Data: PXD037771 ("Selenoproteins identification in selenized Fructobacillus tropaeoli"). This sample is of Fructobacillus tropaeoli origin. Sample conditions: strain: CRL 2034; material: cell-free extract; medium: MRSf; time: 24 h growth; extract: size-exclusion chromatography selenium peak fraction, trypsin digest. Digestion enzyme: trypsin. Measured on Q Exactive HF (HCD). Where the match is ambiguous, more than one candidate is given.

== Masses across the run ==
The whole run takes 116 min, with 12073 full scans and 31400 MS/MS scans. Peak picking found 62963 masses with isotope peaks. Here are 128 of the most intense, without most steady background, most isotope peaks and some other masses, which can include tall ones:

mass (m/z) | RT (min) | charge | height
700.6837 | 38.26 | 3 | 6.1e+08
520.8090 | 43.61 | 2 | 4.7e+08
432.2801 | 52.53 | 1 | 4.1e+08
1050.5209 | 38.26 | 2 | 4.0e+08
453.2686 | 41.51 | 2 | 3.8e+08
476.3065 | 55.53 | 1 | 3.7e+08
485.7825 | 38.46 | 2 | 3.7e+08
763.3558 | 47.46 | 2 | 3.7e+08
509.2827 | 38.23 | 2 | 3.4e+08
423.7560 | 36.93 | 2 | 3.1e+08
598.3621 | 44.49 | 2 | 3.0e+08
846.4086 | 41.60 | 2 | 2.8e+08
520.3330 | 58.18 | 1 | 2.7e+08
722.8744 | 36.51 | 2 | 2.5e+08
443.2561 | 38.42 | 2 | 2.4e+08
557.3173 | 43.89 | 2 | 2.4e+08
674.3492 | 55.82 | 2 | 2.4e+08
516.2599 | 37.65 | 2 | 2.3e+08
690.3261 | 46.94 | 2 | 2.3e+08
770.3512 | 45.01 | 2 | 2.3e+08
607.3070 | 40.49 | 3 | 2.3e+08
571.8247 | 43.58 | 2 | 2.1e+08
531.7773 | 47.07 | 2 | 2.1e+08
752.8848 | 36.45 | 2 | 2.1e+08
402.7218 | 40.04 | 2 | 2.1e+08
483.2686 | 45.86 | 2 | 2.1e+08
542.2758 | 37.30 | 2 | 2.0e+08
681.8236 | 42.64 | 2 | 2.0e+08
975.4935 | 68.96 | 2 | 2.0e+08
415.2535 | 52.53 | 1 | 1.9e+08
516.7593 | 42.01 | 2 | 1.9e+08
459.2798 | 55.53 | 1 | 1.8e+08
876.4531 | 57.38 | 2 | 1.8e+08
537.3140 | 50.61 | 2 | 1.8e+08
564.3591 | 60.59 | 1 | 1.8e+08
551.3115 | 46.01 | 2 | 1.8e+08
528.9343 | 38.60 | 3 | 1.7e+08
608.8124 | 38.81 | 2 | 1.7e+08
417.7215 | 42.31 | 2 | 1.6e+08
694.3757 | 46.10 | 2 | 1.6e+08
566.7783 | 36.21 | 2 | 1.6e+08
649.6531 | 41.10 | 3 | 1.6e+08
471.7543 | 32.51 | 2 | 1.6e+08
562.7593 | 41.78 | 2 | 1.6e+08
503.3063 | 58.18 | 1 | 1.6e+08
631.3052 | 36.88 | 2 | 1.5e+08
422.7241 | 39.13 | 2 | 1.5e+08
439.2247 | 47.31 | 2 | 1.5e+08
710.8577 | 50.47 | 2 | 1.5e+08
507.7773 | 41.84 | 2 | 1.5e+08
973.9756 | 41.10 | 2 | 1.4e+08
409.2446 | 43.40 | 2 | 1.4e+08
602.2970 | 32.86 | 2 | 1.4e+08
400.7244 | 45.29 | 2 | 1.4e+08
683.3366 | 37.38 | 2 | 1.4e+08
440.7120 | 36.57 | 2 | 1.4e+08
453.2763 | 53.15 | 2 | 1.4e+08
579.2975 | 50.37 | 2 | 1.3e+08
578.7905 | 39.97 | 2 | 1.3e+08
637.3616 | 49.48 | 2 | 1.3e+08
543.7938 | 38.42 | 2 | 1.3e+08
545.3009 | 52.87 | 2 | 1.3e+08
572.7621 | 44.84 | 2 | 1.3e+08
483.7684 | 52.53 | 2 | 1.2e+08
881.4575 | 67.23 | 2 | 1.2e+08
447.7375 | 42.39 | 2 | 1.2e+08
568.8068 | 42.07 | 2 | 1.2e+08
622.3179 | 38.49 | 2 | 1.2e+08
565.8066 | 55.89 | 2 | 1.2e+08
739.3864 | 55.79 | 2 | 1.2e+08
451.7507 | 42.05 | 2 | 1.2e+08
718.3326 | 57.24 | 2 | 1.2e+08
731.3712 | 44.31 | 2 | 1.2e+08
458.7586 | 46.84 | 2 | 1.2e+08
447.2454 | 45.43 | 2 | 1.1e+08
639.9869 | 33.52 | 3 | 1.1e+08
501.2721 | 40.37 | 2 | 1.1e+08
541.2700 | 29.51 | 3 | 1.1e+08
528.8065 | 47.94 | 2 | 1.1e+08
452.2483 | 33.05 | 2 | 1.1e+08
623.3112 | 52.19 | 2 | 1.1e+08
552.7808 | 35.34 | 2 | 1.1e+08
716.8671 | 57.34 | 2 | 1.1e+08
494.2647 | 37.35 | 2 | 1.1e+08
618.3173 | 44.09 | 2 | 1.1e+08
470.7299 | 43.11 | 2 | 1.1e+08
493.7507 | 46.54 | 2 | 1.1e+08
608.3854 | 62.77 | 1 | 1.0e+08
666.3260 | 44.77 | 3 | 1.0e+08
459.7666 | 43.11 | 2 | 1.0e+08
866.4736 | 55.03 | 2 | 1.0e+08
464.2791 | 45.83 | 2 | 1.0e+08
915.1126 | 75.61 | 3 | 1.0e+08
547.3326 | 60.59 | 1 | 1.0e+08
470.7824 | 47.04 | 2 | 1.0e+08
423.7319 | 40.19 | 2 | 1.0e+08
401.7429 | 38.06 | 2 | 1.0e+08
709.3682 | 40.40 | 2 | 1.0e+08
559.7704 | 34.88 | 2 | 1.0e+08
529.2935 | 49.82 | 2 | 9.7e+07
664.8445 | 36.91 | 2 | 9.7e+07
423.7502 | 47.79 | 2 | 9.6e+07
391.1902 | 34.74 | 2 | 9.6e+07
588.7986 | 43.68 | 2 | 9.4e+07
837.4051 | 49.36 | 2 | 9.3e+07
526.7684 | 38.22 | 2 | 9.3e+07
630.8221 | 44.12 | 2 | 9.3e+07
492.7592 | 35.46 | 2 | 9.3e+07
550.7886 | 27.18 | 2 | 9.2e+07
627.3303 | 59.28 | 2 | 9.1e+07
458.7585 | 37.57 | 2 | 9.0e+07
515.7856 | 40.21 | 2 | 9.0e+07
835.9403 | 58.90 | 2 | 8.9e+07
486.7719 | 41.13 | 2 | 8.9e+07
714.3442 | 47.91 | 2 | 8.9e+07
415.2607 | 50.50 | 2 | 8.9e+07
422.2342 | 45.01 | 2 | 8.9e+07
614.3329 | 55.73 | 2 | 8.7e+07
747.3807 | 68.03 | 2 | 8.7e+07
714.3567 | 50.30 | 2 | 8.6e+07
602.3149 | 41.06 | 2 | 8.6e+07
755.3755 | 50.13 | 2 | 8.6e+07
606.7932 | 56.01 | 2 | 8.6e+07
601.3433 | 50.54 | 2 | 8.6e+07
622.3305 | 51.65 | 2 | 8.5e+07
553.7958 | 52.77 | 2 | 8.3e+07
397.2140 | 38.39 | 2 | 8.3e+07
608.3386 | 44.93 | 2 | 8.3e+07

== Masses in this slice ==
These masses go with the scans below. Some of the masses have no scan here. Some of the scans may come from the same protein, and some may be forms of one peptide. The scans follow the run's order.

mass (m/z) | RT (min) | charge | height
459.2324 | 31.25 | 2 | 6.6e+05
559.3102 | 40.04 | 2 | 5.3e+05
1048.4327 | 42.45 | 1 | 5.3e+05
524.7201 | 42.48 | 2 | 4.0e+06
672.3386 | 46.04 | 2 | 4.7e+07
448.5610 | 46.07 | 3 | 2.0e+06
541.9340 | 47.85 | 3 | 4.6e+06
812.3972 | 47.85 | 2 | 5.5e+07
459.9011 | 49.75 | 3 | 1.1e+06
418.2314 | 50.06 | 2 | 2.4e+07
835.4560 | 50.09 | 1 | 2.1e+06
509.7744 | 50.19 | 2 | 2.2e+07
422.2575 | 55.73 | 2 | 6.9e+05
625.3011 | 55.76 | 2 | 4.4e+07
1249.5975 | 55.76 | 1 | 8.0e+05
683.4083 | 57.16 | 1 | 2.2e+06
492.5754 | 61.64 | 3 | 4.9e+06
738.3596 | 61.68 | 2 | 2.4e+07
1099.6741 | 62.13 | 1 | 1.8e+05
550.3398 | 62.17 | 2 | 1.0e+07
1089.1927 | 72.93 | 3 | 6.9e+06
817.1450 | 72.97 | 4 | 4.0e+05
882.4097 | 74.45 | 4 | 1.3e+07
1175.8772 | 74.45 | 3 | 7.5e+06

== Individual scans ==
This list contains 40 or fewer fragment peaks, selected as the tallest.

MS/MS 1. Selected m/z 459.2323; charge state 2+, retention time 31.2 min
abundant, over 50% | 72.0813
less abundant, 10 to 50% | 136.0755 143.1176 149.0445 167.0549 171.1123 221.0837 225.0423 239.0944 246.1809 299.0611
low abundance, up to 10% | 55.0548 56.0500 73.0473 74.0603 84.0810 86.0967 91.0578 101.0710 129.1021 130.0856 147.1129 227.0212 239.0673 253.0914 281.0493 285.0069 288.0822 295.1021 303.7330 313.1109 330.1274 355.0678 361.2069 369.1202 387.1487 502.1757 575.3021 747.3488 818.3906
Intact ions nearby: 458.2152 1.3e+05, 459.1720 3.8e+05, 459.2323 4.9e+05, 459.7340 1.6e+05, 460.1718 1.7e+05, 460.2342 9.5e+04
Peak annotations:
147.1129,y1 +K
246.1809,y2 +V
361.2069,y3 +D
575.3021,y5 +DV
747.3488,y7 +GD
818.3906,y8 +A
171.1123,b2 +VA
129.1021,y1-H2O
130.0856,y1-NH3
143.1176,a2
288.0822,int(GDD)
330.1274,int(DDV)
387.1487,int(GDDV)
72.0813,immonium V
84.0810,immonium K-NH3
Match: VAGDDVDVK, 99%
Protein: Trigger factor (tig, A0A3F3GZ32)

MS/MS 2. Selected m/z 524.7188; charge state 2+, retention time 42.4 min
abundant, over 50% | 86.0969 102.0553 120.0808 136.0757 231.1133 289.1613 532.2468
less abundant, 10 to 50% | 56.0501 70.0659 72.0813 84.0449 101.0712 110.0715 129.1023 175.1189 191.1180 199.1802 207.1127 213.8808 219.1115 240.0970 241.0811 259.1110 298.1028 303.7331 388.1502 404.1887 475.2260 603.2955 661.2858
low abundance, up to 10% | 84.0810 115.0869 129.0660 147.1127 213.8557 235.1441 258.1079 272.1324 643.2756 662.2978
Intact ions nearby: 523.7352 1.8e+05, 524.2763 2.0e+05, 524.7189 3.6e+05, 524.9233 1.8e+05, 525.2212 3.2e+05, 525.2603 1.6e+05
Peak annotations:
175.1189,y1 +R
289.1613,y2 +N
404.1887,y3 +D
475.2260,y4 +A
532.2468,y5 +G
661.2858,y6 +E
259.1110,b2 +[Gln->pyro-Glu]-QF
388.1502,b3 +E
272.1324,y2-NH3
643.2756,y6-H2O
84.0449,a1
231.1133,a2
129.0660,int(GA)
240.0970,int(EGA-H2O)
258.1079,int(EGA)
101.0712,immonium Q
102.0553,immonium E
120.0808,immonium F
Match: [Gln->pyro-Glu]-QFEEGADNR, 99%
Protein: Trigger factor (tig, A0A3F3GZ32)

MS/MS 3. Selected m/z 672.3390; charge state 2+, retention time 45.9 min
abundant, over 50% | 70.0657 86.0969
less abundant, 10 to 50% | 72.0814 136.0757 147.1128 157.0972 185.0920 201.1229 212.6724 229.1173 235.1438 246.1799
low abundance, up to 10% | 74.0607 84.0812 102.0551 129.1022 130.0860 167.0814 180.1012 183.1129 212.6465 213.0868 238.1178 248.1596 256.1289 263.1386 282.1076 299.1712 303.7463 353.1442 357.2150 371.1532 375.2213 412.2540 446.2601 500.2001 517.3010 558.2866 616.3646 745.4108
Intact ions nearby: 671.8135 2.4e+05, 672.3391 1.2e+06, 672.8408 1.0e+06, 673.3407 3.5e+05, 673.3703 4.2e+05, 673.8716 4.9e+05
Peak annotations:
147.1128,y1 +K
246.1799,y2 +V
375.2213,y3 +E
446.2601,y4 +A
517.3010,y5 +A
616.3646,y6 +V
745.4108,y7 +E
558.2866,y11++
229.1173,b2 +ID
129.1022,y1-H2O
130.0860,y1-NH3
357.2150,y3-H2O
201.1229,a2
157.0972,int(PS-CO)
167.0814,int(PS-H2O)
185.0920,int(PS)
213.0868,int(DP)
238.1178,int(PSA-H2O)
256.1289,int(PSA)
371.1532,int(DPSA)
500.2001,int(PSADE)
70.0657,immonium P
72.0814,immonium V
84.0812,immonium K-NH3
86.0969,immonium L/I
102.0551,immonium E
Match: IDPSADEVAAEVK, 99%
Protein: Trigger factor (tig, A0A3F3GZ32)

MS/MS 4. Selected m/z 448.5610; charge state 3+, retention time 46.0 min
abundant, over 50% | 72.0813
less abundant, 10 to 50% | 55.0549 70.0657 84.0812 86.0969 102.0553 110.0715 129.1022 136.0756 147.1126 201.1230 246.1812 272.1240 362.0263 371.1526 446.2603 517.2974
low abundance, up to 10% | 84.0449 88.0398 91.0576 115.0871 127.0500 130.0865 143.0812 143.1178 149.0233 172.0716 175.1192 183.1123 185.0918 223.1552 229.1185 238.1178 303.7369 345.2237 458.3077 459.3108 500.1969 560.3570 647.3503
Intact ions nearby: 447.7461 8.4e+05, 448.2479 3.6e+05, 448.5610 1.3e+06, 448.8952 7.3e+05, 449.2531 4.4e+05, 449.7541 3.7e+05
Same neutral mass as scan 3, at another charge and at about the same time. Recurring here: that scan's b2, y1, y2, y4 and y5.
Peak annotations:
147.1126,y1 +K
246.1812,y2 +V
446.2603,y4 +AE
517.2974,y5 +A
229.1185,b2 +ID
129.1022,y1-H2O
130.0865,y1-NH3
201.1230,a2
115.0871,int(AA-CO)
143.0812,int(AA)
185.0918,int(PS)
272.1240,int(AAE)
371.1526,int(DPSA)
500.1969,int(PSADE)
70.0657,immonium P
72.0813,immonium V
84.0449,immonium E-H2O
84.0812,immonium K-NH3
86.0969,immonium L/I
88.0398,immonium D
102.0553,immonium E
Match: IDPSADEVAAEVK, 90%
Protein: Trigger factor (tig, A0A3F3GZ32)

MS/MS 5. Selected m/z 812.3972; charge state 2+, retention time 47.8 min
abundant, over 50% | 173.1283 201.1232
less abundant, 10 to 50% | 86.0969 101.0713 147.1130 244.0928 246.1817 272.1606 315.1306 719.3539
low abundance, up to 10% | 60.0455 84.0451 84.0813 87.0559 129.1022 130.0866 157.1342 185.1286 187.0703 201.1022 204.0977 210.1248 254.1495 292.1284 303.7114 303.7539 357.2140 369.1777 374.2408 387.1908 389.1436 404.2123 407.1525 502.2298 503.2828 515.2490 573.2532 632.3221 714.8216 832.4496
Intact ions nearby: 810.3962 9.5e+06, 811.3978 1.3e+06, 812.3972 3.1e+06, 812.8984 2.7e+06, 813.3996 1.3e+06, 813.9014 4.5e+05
Peak annotations:
147.1130,y1 +K
246.1817,y2 +V
374.2408,y3 +Q
503.2828,y4 +E
632.3221,y5 +E
719.3539,y6 +S
832.4496,y7 +I
201.1232,b2 +SL
272.1606,b3 +A
387.1908,b4 +D
515.2490,b5 +Q
129.1022,y1-H2O
130.0866,y1-NH3
357.2140,y3-NH3
254.1495,b3-H2O
369.1777,b4-H2O
60.0455,a1
173.1283,a2
157.1342,int(LA-CO)
185.1286,int(LA)
187.0703,int(AD)
244.0928,int(DQ)
292.1284,int(QY)
315.1306,int(ADQ)
84.0451,immonium E-H2O
84.0813,immonium K-NH3
86.0969,immonium L/I
87.0559,immonium N
101.0713,immonium Q
Match: SLADQYNISEEQVK, 99%
Protein: Trigger factor (tig, A0A3F3GZ32)

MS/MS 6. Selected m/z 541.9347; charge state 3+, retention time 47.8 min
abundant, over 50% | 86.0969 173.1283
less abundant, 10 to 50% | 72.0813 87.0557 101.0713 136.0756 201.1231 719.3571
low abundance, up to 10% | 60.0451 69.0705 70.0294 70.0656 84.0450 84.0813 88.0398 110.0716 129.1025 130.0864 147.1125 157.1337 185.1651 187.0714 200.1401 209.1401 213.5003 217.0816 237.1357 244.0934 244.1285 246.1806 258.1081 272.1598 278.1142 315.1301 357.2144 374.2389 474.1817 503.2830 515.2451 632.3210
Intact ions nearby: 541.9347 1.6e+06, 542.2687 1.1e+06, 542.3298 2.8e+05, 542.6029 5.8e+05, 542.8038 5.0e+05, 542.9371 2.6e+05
The same neutral mass as scan 5, at another charge and at about the same time. The peaks in common include that scan's b3, b5, y1, y2, y3, y4, y5 and y6.
Peak annotations:
147.1125,y1 +K
246.1806,y2 +V
374.2389,y3 +Q
503.2830,y4 +E
632.3210,y5 +E
719.3571,y6 +S
201.1231,b2 +SL
272.1598,b3 +A
515.2451,b5 +DQ
129.1025,y1-H2O
130.0864,y1-NH3
357.2144,y3-NH3
60.0451,a1
173.1283,a2
187.0714,int(AD)
217.0816,int(SE)
244.0934,int(DQ)
258.1081,int(EQ)
278.1142,int(YN)
315.1301,int(ADQ)
474.1817,int(SEEQ)
72.0813,immonium V
84.0450,immonium E-H2O
84.0813,immonium K-NH3
86.0969,immonium L/I
87.0557,immonium N
88.0398,immonium D
101.0713,immonium Q
136.0756,immonium Y
Match: SLADQYNISEEQVK, 99%
Protein: Trigger factor (tig, A0A3F3GZ32)

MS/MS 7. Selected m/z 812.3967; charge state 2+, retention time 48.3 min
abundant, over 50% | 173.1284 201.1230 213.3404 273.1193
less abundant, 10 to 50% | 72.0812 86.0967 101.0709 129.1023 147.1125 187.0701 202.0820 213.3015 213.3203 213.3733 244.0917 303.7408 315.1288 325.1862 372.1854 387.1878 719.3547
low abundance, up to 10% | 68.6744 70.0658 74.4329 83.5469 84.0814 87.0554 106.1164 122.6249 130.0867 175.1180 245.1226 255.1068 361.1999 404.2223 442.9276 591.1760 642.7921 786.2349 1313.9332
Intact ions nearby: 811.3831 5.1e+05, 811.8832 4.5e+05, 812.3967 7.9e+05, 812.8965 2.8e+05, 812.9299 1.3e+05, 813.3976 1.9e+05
The same precursor as scan 5. Shared peaks include that scan's b2, b4, y1 and y6.
Peak annotations:
147.1125,y1 +K
719.3547,y6
201.1230,b2 +SL
387.1878,b4 +AD
129.1023,y1-H2O
130.0867,y1-NH3
173.1284,a2
315.1288,int(ADQ)
72.0812,immonium V
84.0814,immonium K-NH3
86.0967,immonium L/I
87.0554,immonium N
101.0709,immonium Q
Match: SLADQYNISEEQVK, 90%
Protein: Trigger factor (tig, A0A3F3GZ32)

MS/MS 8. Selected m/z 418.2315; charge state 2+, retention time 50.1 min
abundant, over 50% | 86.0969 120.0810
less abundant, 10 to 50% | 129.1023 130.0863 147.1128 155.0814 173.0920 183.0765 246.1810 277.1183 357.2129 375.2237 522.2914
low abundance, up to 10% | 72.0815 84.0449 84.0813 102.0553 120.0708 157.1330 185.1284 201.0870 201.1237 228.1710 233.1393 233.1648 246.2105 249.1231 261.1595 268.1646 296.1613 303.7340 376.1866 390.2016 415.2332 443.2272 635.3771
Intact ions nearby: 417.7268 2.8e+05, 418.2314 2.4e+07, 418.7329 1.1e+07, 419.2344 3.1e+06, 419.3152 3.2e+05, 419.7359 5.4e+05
Peak annotations:
147.1128,y1 +K
246.1810,y2 +V
375.2237,y3 +E
522.2914,y4 +F
635.3771,y5 +L
201.0870,b2 +EA
129.1023,y1-H2O
130.0863,y1-NH3
228.1710,y2-H2O
357.2129,y3-H2O
183.0765,b2-H2O
296.1613,b3-H2O
443.2272,b4-H2O
102.0553,a1
173.0920,a2
157.1330,int(AL-CO)
185.1284,int(AL)
233.1648,int(LF-CO)
249.1231,int(FE-CO)
261.1595,int(LF)
277.1183,int(FE)
376.1866,int(FEV)
390.2016,int(LFE)
72.0815,immonium V
84.0449,immonium E-H2O
84.0813,immonium K-NH3
86.0969,immonium L/I
120.0810,immonium F
Match: EALFEVK, 99%
Protein: Trigger factor (tig, A0A3F3GZ32)

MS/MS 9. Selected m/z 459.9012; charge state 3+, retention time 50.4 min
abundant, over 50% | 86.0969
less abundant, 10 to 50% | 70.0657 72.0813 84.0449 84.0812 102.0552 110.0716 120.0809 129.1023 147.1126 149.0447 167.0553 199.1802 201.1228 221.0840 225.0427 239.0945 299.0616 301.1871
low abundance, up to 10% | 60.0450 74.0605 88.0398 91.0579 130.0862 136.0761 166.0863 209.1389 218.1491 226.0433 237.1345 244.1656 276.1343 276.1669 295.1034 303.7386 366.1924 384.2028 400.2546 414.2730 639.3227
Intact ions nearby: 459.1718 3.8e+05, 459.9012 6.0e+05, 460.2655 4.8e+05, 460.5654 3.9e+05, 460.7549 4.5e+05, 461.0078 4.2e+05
Peak annotations:
147.1126,y1 +K
74.0605,y1++
244.1656,y2 +P
301.1871,y3 +G
400.2546,y4 +V
237.1345,b2 +HV
384.2028,b3 +F
129.1023,y1-H2O
130.0862,y1-NH3
366.1924,b3-H2O
209.1389,a2
60.0450,immonium S
70.0657,immonium P
72.0813,immonium V
84.0449,immonium E-H2O
84.0812,immonium K-NH3
102.0552,immonium E
110.0716,immonium H
120.0809,immonium F
Match: HVFFSETEVGPK at M+1, 90%
Protein: Branched-chain-amino-acid aminotransferase (R53137_KAKDMLNK_00541, A0ABM9MRL8)

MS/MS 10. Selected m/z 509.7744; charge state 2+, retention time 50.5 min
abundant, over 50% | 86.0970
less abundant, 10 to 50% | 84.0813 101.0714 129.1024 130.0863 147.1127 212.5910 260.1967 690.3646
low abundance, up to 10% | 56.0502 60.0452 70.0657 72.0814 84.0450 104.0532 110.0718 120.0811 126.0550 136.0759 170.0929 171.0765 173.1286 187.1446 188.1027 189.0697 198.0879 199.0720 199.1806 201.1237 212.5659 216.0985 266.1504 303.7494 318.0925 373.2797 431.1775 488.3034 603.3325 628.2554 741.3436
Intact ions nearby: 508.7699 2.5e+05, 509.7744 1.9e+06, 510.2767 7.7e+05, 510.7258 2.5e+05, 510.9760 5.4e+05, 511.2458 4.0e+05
Peak annotations:
147.1127,y1 +K
260.1967,y2 +L
373.2797,y3 +L
488.3034,y4 +D
603.3325,y5 +D
690.3646,y6 +S
216.0985,b2 +QS
129.1024,y1-H2O
130.0863,y1-NH3
198.0879,b2-H2O
199.0720,b2-NH3
628.2554,b6-H2O
741.3436,b7-H2O
101.0714,a1
188.1027,a2
173.1286,int(SL-CO)
201.1237,int(SL)
318.0925,int(SDD)
431.1775,int(LSDD)
60.0452,immonium S
84.0450,immonium Q-NH3
84.0813,immonium K-NH3
86.0970,immonium L/I
Match: QSLSDDLLK, 99%
Protein: Trigger factor (tig, A0A3F3GZ32)

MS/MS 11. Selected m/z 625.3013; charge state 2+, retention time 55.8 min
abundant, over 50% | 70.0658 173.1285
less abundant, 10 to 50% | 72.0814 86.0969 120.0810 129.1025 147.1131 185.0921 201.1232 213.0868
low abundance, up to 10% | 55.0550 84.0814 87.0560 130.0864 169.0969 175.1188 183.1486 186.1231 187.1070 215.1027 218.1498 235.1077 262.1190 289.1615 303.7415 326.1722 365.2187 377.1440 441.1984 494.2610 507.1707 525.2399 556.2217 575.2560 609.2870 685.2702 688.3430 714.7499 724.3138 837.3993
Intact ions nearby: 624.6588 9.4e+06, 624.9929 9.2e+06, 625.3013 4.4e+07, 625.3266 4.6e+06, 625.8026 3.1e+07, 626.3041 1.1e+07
Peak annotations:
147.1131,y1 +K
218.1498,y2 +A
365.2187,y3 +F
494.2610,y4 +E
609.2870,y5 +D
724.3138,y6 +D
837.3993,y7 +L
525.2399,y9++ +PD
201.1232,b2 +SL
129.1025,y1-H2O
130.0864,y1-NH3
173.1285,a2
185.0921,int(PD-CO)
213.0868,int(PD)
326.1722,int(LPD)
441.1984,int(PDLD)
507.1707,int(DDEF)
556.2217,int(PDLDD)
685.2702,int(PDLDDE)
70.0658,immonium P
84.0814,immonium K-NH3
86.0969,immonium L/I
120.0810,immonium F
Match: SLPDLDDEFAK, 99%
Protein: Trigger factor (tig, A0A3F3GZ32)

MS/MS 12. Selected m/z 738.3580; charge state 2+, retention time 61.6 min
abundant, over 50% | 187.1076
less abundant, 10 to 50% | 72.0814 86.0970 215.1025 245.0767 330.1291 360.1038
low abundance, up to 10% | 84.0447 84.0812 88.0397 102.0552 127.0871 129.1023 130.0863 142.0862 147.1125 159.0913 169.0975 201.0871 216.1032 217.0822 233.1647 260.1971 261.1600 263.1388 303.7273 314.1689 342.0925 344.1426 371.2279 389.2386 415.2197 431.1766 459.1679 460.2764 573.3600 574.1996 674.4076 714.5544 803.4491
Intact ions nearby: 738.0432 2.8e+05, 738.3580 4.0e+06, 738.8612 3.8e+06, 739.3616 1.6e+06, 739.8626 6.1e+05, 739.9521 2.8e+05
Peak annotations:
147.1125,y1 +K
260.1971,y2 +L
389.2386,y3 +E
460.2764,y4 +A
573.3600,y5 +L
674.4076,y6 +T
803.4491,y7 +E
215.1025,b2 +DV
330.1291,b3 +D
459.1679,b4 +E
574.1996,b5 +D
129.1023,y1-H2O
130.0863,y1-NH3
371.2279,y3-H2O
88.0397,a1
187.1076,a2
431.1766,a4
201.0871,int(AE)
217.0822,int(DE-CO)
245.0767,int(DE)
314.1689,int(LAE)
342.0925,int(DED-H2O)
344.1426,int(VDE)
360.1038,int(DED)
415.2197,int(ETLA)
72.0814,immonium V
84.0447,immonium E-H2O
84.0812,immonium K-NH3
86.0970,immonium L/I
102.0552,immonium E
216.1032,b2 M+1
Match: DVDEDVETLAELK, 99%
Protein: Trigger factor (tig, A0A3F3GZ32)

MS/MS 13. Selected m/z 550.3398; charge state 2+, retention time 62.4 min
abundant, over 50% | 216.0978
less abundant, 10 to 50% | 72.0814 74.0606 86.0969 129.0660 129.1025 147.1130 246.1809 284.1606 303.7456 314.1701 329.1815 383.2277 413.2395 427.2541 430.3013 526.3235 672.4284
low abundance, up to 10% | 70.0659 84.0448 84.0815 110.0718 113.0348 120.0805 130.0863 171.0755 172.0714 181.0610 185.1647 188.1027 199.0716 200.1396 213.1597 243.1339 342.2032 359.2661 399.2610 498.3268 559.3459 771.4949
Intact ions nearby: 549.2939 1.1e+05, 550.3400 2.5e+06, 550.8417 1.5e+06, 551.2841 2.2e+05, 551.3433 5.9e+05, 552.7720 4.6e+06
Peak annotations:
147.1130,y1 +K
246.1809,y2 +V
359.2661,y3 +I
430.3013,y4 +A
559.3459,y5 +E
672.4284,y6 +L
771.4949,y7 +V
216.0978,b2 +TN
329.1815,b3 +L
129.1025,y1-H2O
130.0863,y1-NH3
199.0716,b2-NH3
74.0606,a1
188.1027,a2
185.1647,int(LV-CO)
213.1597,int(LV)
243.1339,int(LE)
314.1701,int(LEA)
342.2032,int(VLE)
413.2395,int(VLEA)
427.2541,int(LEAI)
72.0814,immonium V
84.0448,immonium E-H2O
84.0815,immonium K-NH3
86.0969,immonium L/I
Match: TNLVLEAIVK, 99%
Protein: Trigger factor (tig, A0A3F3GZ32)

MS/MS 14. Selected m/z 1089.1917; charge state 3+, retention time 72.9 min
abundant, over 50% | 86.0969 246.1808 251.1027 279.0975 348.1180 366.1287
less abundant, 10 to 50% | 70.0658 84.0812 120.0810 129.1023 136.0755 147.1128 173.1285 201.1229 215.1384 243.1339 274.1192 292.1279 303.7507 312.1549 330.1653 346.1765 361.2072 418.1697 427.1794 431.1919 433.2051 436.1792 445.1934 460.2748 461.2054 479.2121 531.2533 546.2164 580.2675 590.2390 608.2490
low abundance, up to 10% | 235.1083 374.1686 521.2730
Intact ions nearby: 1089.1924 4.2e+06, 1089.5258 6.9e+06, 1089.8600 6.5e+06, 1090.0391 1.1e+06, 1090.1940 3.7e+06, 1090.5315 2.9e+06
Relative to scan 1, the neutral mass is about 2348.10 Da heavier. The peaks in common include that scan's y1, y2 and y3.
Peak annotations:
147.1128,y1 +K
246.1808,y2 +V
361.2072,y3 +D
460.2748,y4 +V
279.0975,b2 +DY
366.1287,b3 +S
479.2121,b4 +L
608.2490,b5 +E
129.1023,y1-H2O
348.1180,b3-H2O
461.2054,b4-H2O
590.2390,b5-H2O
251.1027,a2
173.1285,int(SL-CO)
201.1229,int(SL)
215.1384,int(LE-CO)
235.1083,int(SF)
243.1339,int(LE)
274.1192,int(GSF-H2O)
292.1279,int(GSF)
312.1549,int(SLE-H2O)
330.1653,int(SLE)
431.1919,int(PGFE)
546.2164,int(PGFED)
70.0658,immonium P
84.0812,immonium K-NH3
86.0969,immonium L/I
120.0810,immonium F
136.0755,immonium Y
Match: DYSLELGSGSFIPGFEDQLVGHVAGDDVDVK, 90%
Protein: Trigger factor (tig, A0A3F3GZ32)

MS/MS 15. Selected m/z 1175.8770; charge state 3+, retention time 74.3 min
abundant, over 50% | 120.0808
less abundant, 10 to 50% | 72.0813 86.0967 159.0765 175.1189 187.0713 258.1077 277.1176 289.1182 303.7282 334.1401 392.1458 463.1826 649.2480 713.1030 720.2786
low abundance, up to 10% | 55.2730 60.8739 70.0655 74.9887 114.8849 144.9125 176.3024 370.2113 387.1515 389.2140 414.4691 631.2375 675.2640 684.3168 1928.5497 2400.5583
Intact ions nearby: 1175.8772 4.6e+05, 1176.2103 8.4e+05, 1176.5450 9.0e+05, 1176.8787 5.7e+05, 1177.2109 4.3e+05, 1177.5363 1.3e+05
Peak annotations:
175.1189,y1 +R
389.2140,y3 +VD
187.0713,b2 +DA
334.1401,b3 +F
463.1826,b4 +E
649.2480,b6 +DA
720.2786,b7 +A
631.2375,b6-H2O
159.0765,a2
258.1077,int(DAA)
277.1176,int(FE)
370.2113,int(AAVQ)
387.1515,int(EDAA)
392.1458,int(FED)
70.0655,immonium P
72.0813,immonium V
86.0967,immonium L/I
120.0808,immonium F
Match: DAFEDAAVQAAVDNAEVVGGNLPEEMIHEDVDR, 60%
Protein: Trigger factor (tig, A0A3F3GZ32), if the peptide is right

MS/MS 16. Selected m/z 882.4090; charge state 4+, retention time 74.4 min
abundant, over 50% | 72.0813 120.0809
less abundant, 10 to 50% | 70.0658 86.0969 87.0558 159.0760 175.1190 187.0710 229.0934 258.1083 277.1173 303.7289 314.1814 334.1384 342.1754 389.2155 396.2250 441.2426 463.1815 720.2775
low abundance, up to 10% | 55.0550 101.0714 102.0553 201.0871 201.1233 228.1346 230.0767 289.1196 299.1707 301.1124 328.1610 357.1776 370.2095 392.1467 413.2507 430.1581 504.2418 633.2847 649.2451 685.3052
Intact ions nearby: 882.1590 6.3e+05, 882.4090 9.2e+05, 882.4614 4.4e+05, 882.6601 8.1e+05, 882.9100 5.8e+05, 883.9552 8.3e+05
Peak annotations:
175.1190,y1 +R
389.2155,y3 +VD
504.2418,y4 +D
633.2847,y5 +E
685.3052,y11++
187.0710,b2 +DA
334.1384,b3 +F
463.1815,b4 +E
649.2451,b6 +DA
720.2775,b7 +A
159.0760,a2
201.0871,int(AE)
228.1346,int(VQ)
229.0934,int(GGN)
230.0767,int(DN)
258.1083,int(DAA)
277.1173,int(FE)
299.1707,int(AVQ)
301.1124,int(DNA)
328.1610,int(VGGN)
342.1754,int(GGNL)
357.1776,int(DAAV)
370.2095,int(AAVQ)
392.1467,int(FED)
430.1581,int(DNAE)
70.0658,immonium P
72.0813,immonium V
86.0969,immonium L/I
87.0558,immonium N
101.0714,immonium Q
102.0553,immonium E
120.0809,immonium F
Match: DAFEDAAVQAAVDNAEVVGGNLPEEMIHEDVDR at M+1, 85%
Protein: Trigger factor (tig, A0A3F3GZ32)

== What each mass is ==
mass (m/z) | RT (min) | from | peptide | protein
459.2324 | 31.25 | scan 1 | VAGDDVDVK | tig
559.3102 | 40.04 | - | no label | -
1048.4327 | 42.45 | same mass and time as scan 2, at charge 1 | [Gln->pyro-Glu]-QFEEGADNR | tig
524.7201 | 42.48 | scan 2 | [Gln->pyro-Glu]-QFEEGADNR | tig
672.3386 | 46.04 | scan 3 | IDPSADEVAAEVK | tig
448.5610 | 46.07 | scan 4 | IDPSADEVAAEVK | tig
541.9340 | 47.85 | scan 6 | SLADQYNISEEQVK | tig
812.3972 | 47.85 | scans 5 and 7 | SLADQYNISEEQVK | tig
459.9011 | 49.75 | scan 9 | HVFFSETEVGPK at M+1 | Branched-chain-amino-acid aminotransferase (A0ABM9MRL8)
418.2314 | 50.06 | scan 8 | EALFEVK | tig
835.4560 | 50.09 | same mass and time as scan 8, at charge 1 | EALFEVK | tig
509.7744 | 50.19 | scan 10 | QSLSDDLLK | tig
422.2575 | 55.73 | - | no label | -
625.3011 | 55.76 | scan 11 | SLPDLDDEFAK | tig
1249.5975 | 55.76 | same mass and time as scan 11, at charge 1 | SLPDLDDEFAK | tig
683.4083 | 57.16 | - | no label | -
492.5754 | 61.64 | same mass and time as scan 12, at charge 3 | DVDEDVETLAELK | tig
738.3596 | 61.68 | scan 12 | DVDEDVETLAELK | tig
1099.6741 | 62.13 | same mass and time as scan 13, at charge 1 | TNLVLEAIVK | tig
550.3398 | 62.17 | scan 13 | TNLVLEAIVK | tig
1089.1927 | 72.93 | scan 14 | DYSLELGSGSFIPGFEDQLVGHVAGDDVDVK | tig
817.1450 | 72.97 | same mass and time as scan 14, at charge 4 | DYSLELGSGSFIPGFEDQLVGHVAGDDVDVK | tig
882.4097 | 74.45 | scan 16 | DAFEDAAVQAAVDNAEVVGGNLPEEMIHEDVDR at M+1 | tig
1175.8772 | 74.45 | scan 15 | DAFEDAAVQAAVDNAEVVGGNLPEEMIHEDVDR (uncertain) | tig, if the peptide is right

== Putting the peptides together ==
- Scans 1, 2, 3, 4, 5, 6, 7, 8, 10, 11, 12, 13, 14 and 16: 11 peptides of Trigger factor (tig, A0A3F3GZ32). These scans cover residues 187-217, 233-239, 247-270, 287-319, 352-360, 363-372 and 376-411 of its 430 residues. Scan 15 may belong here too.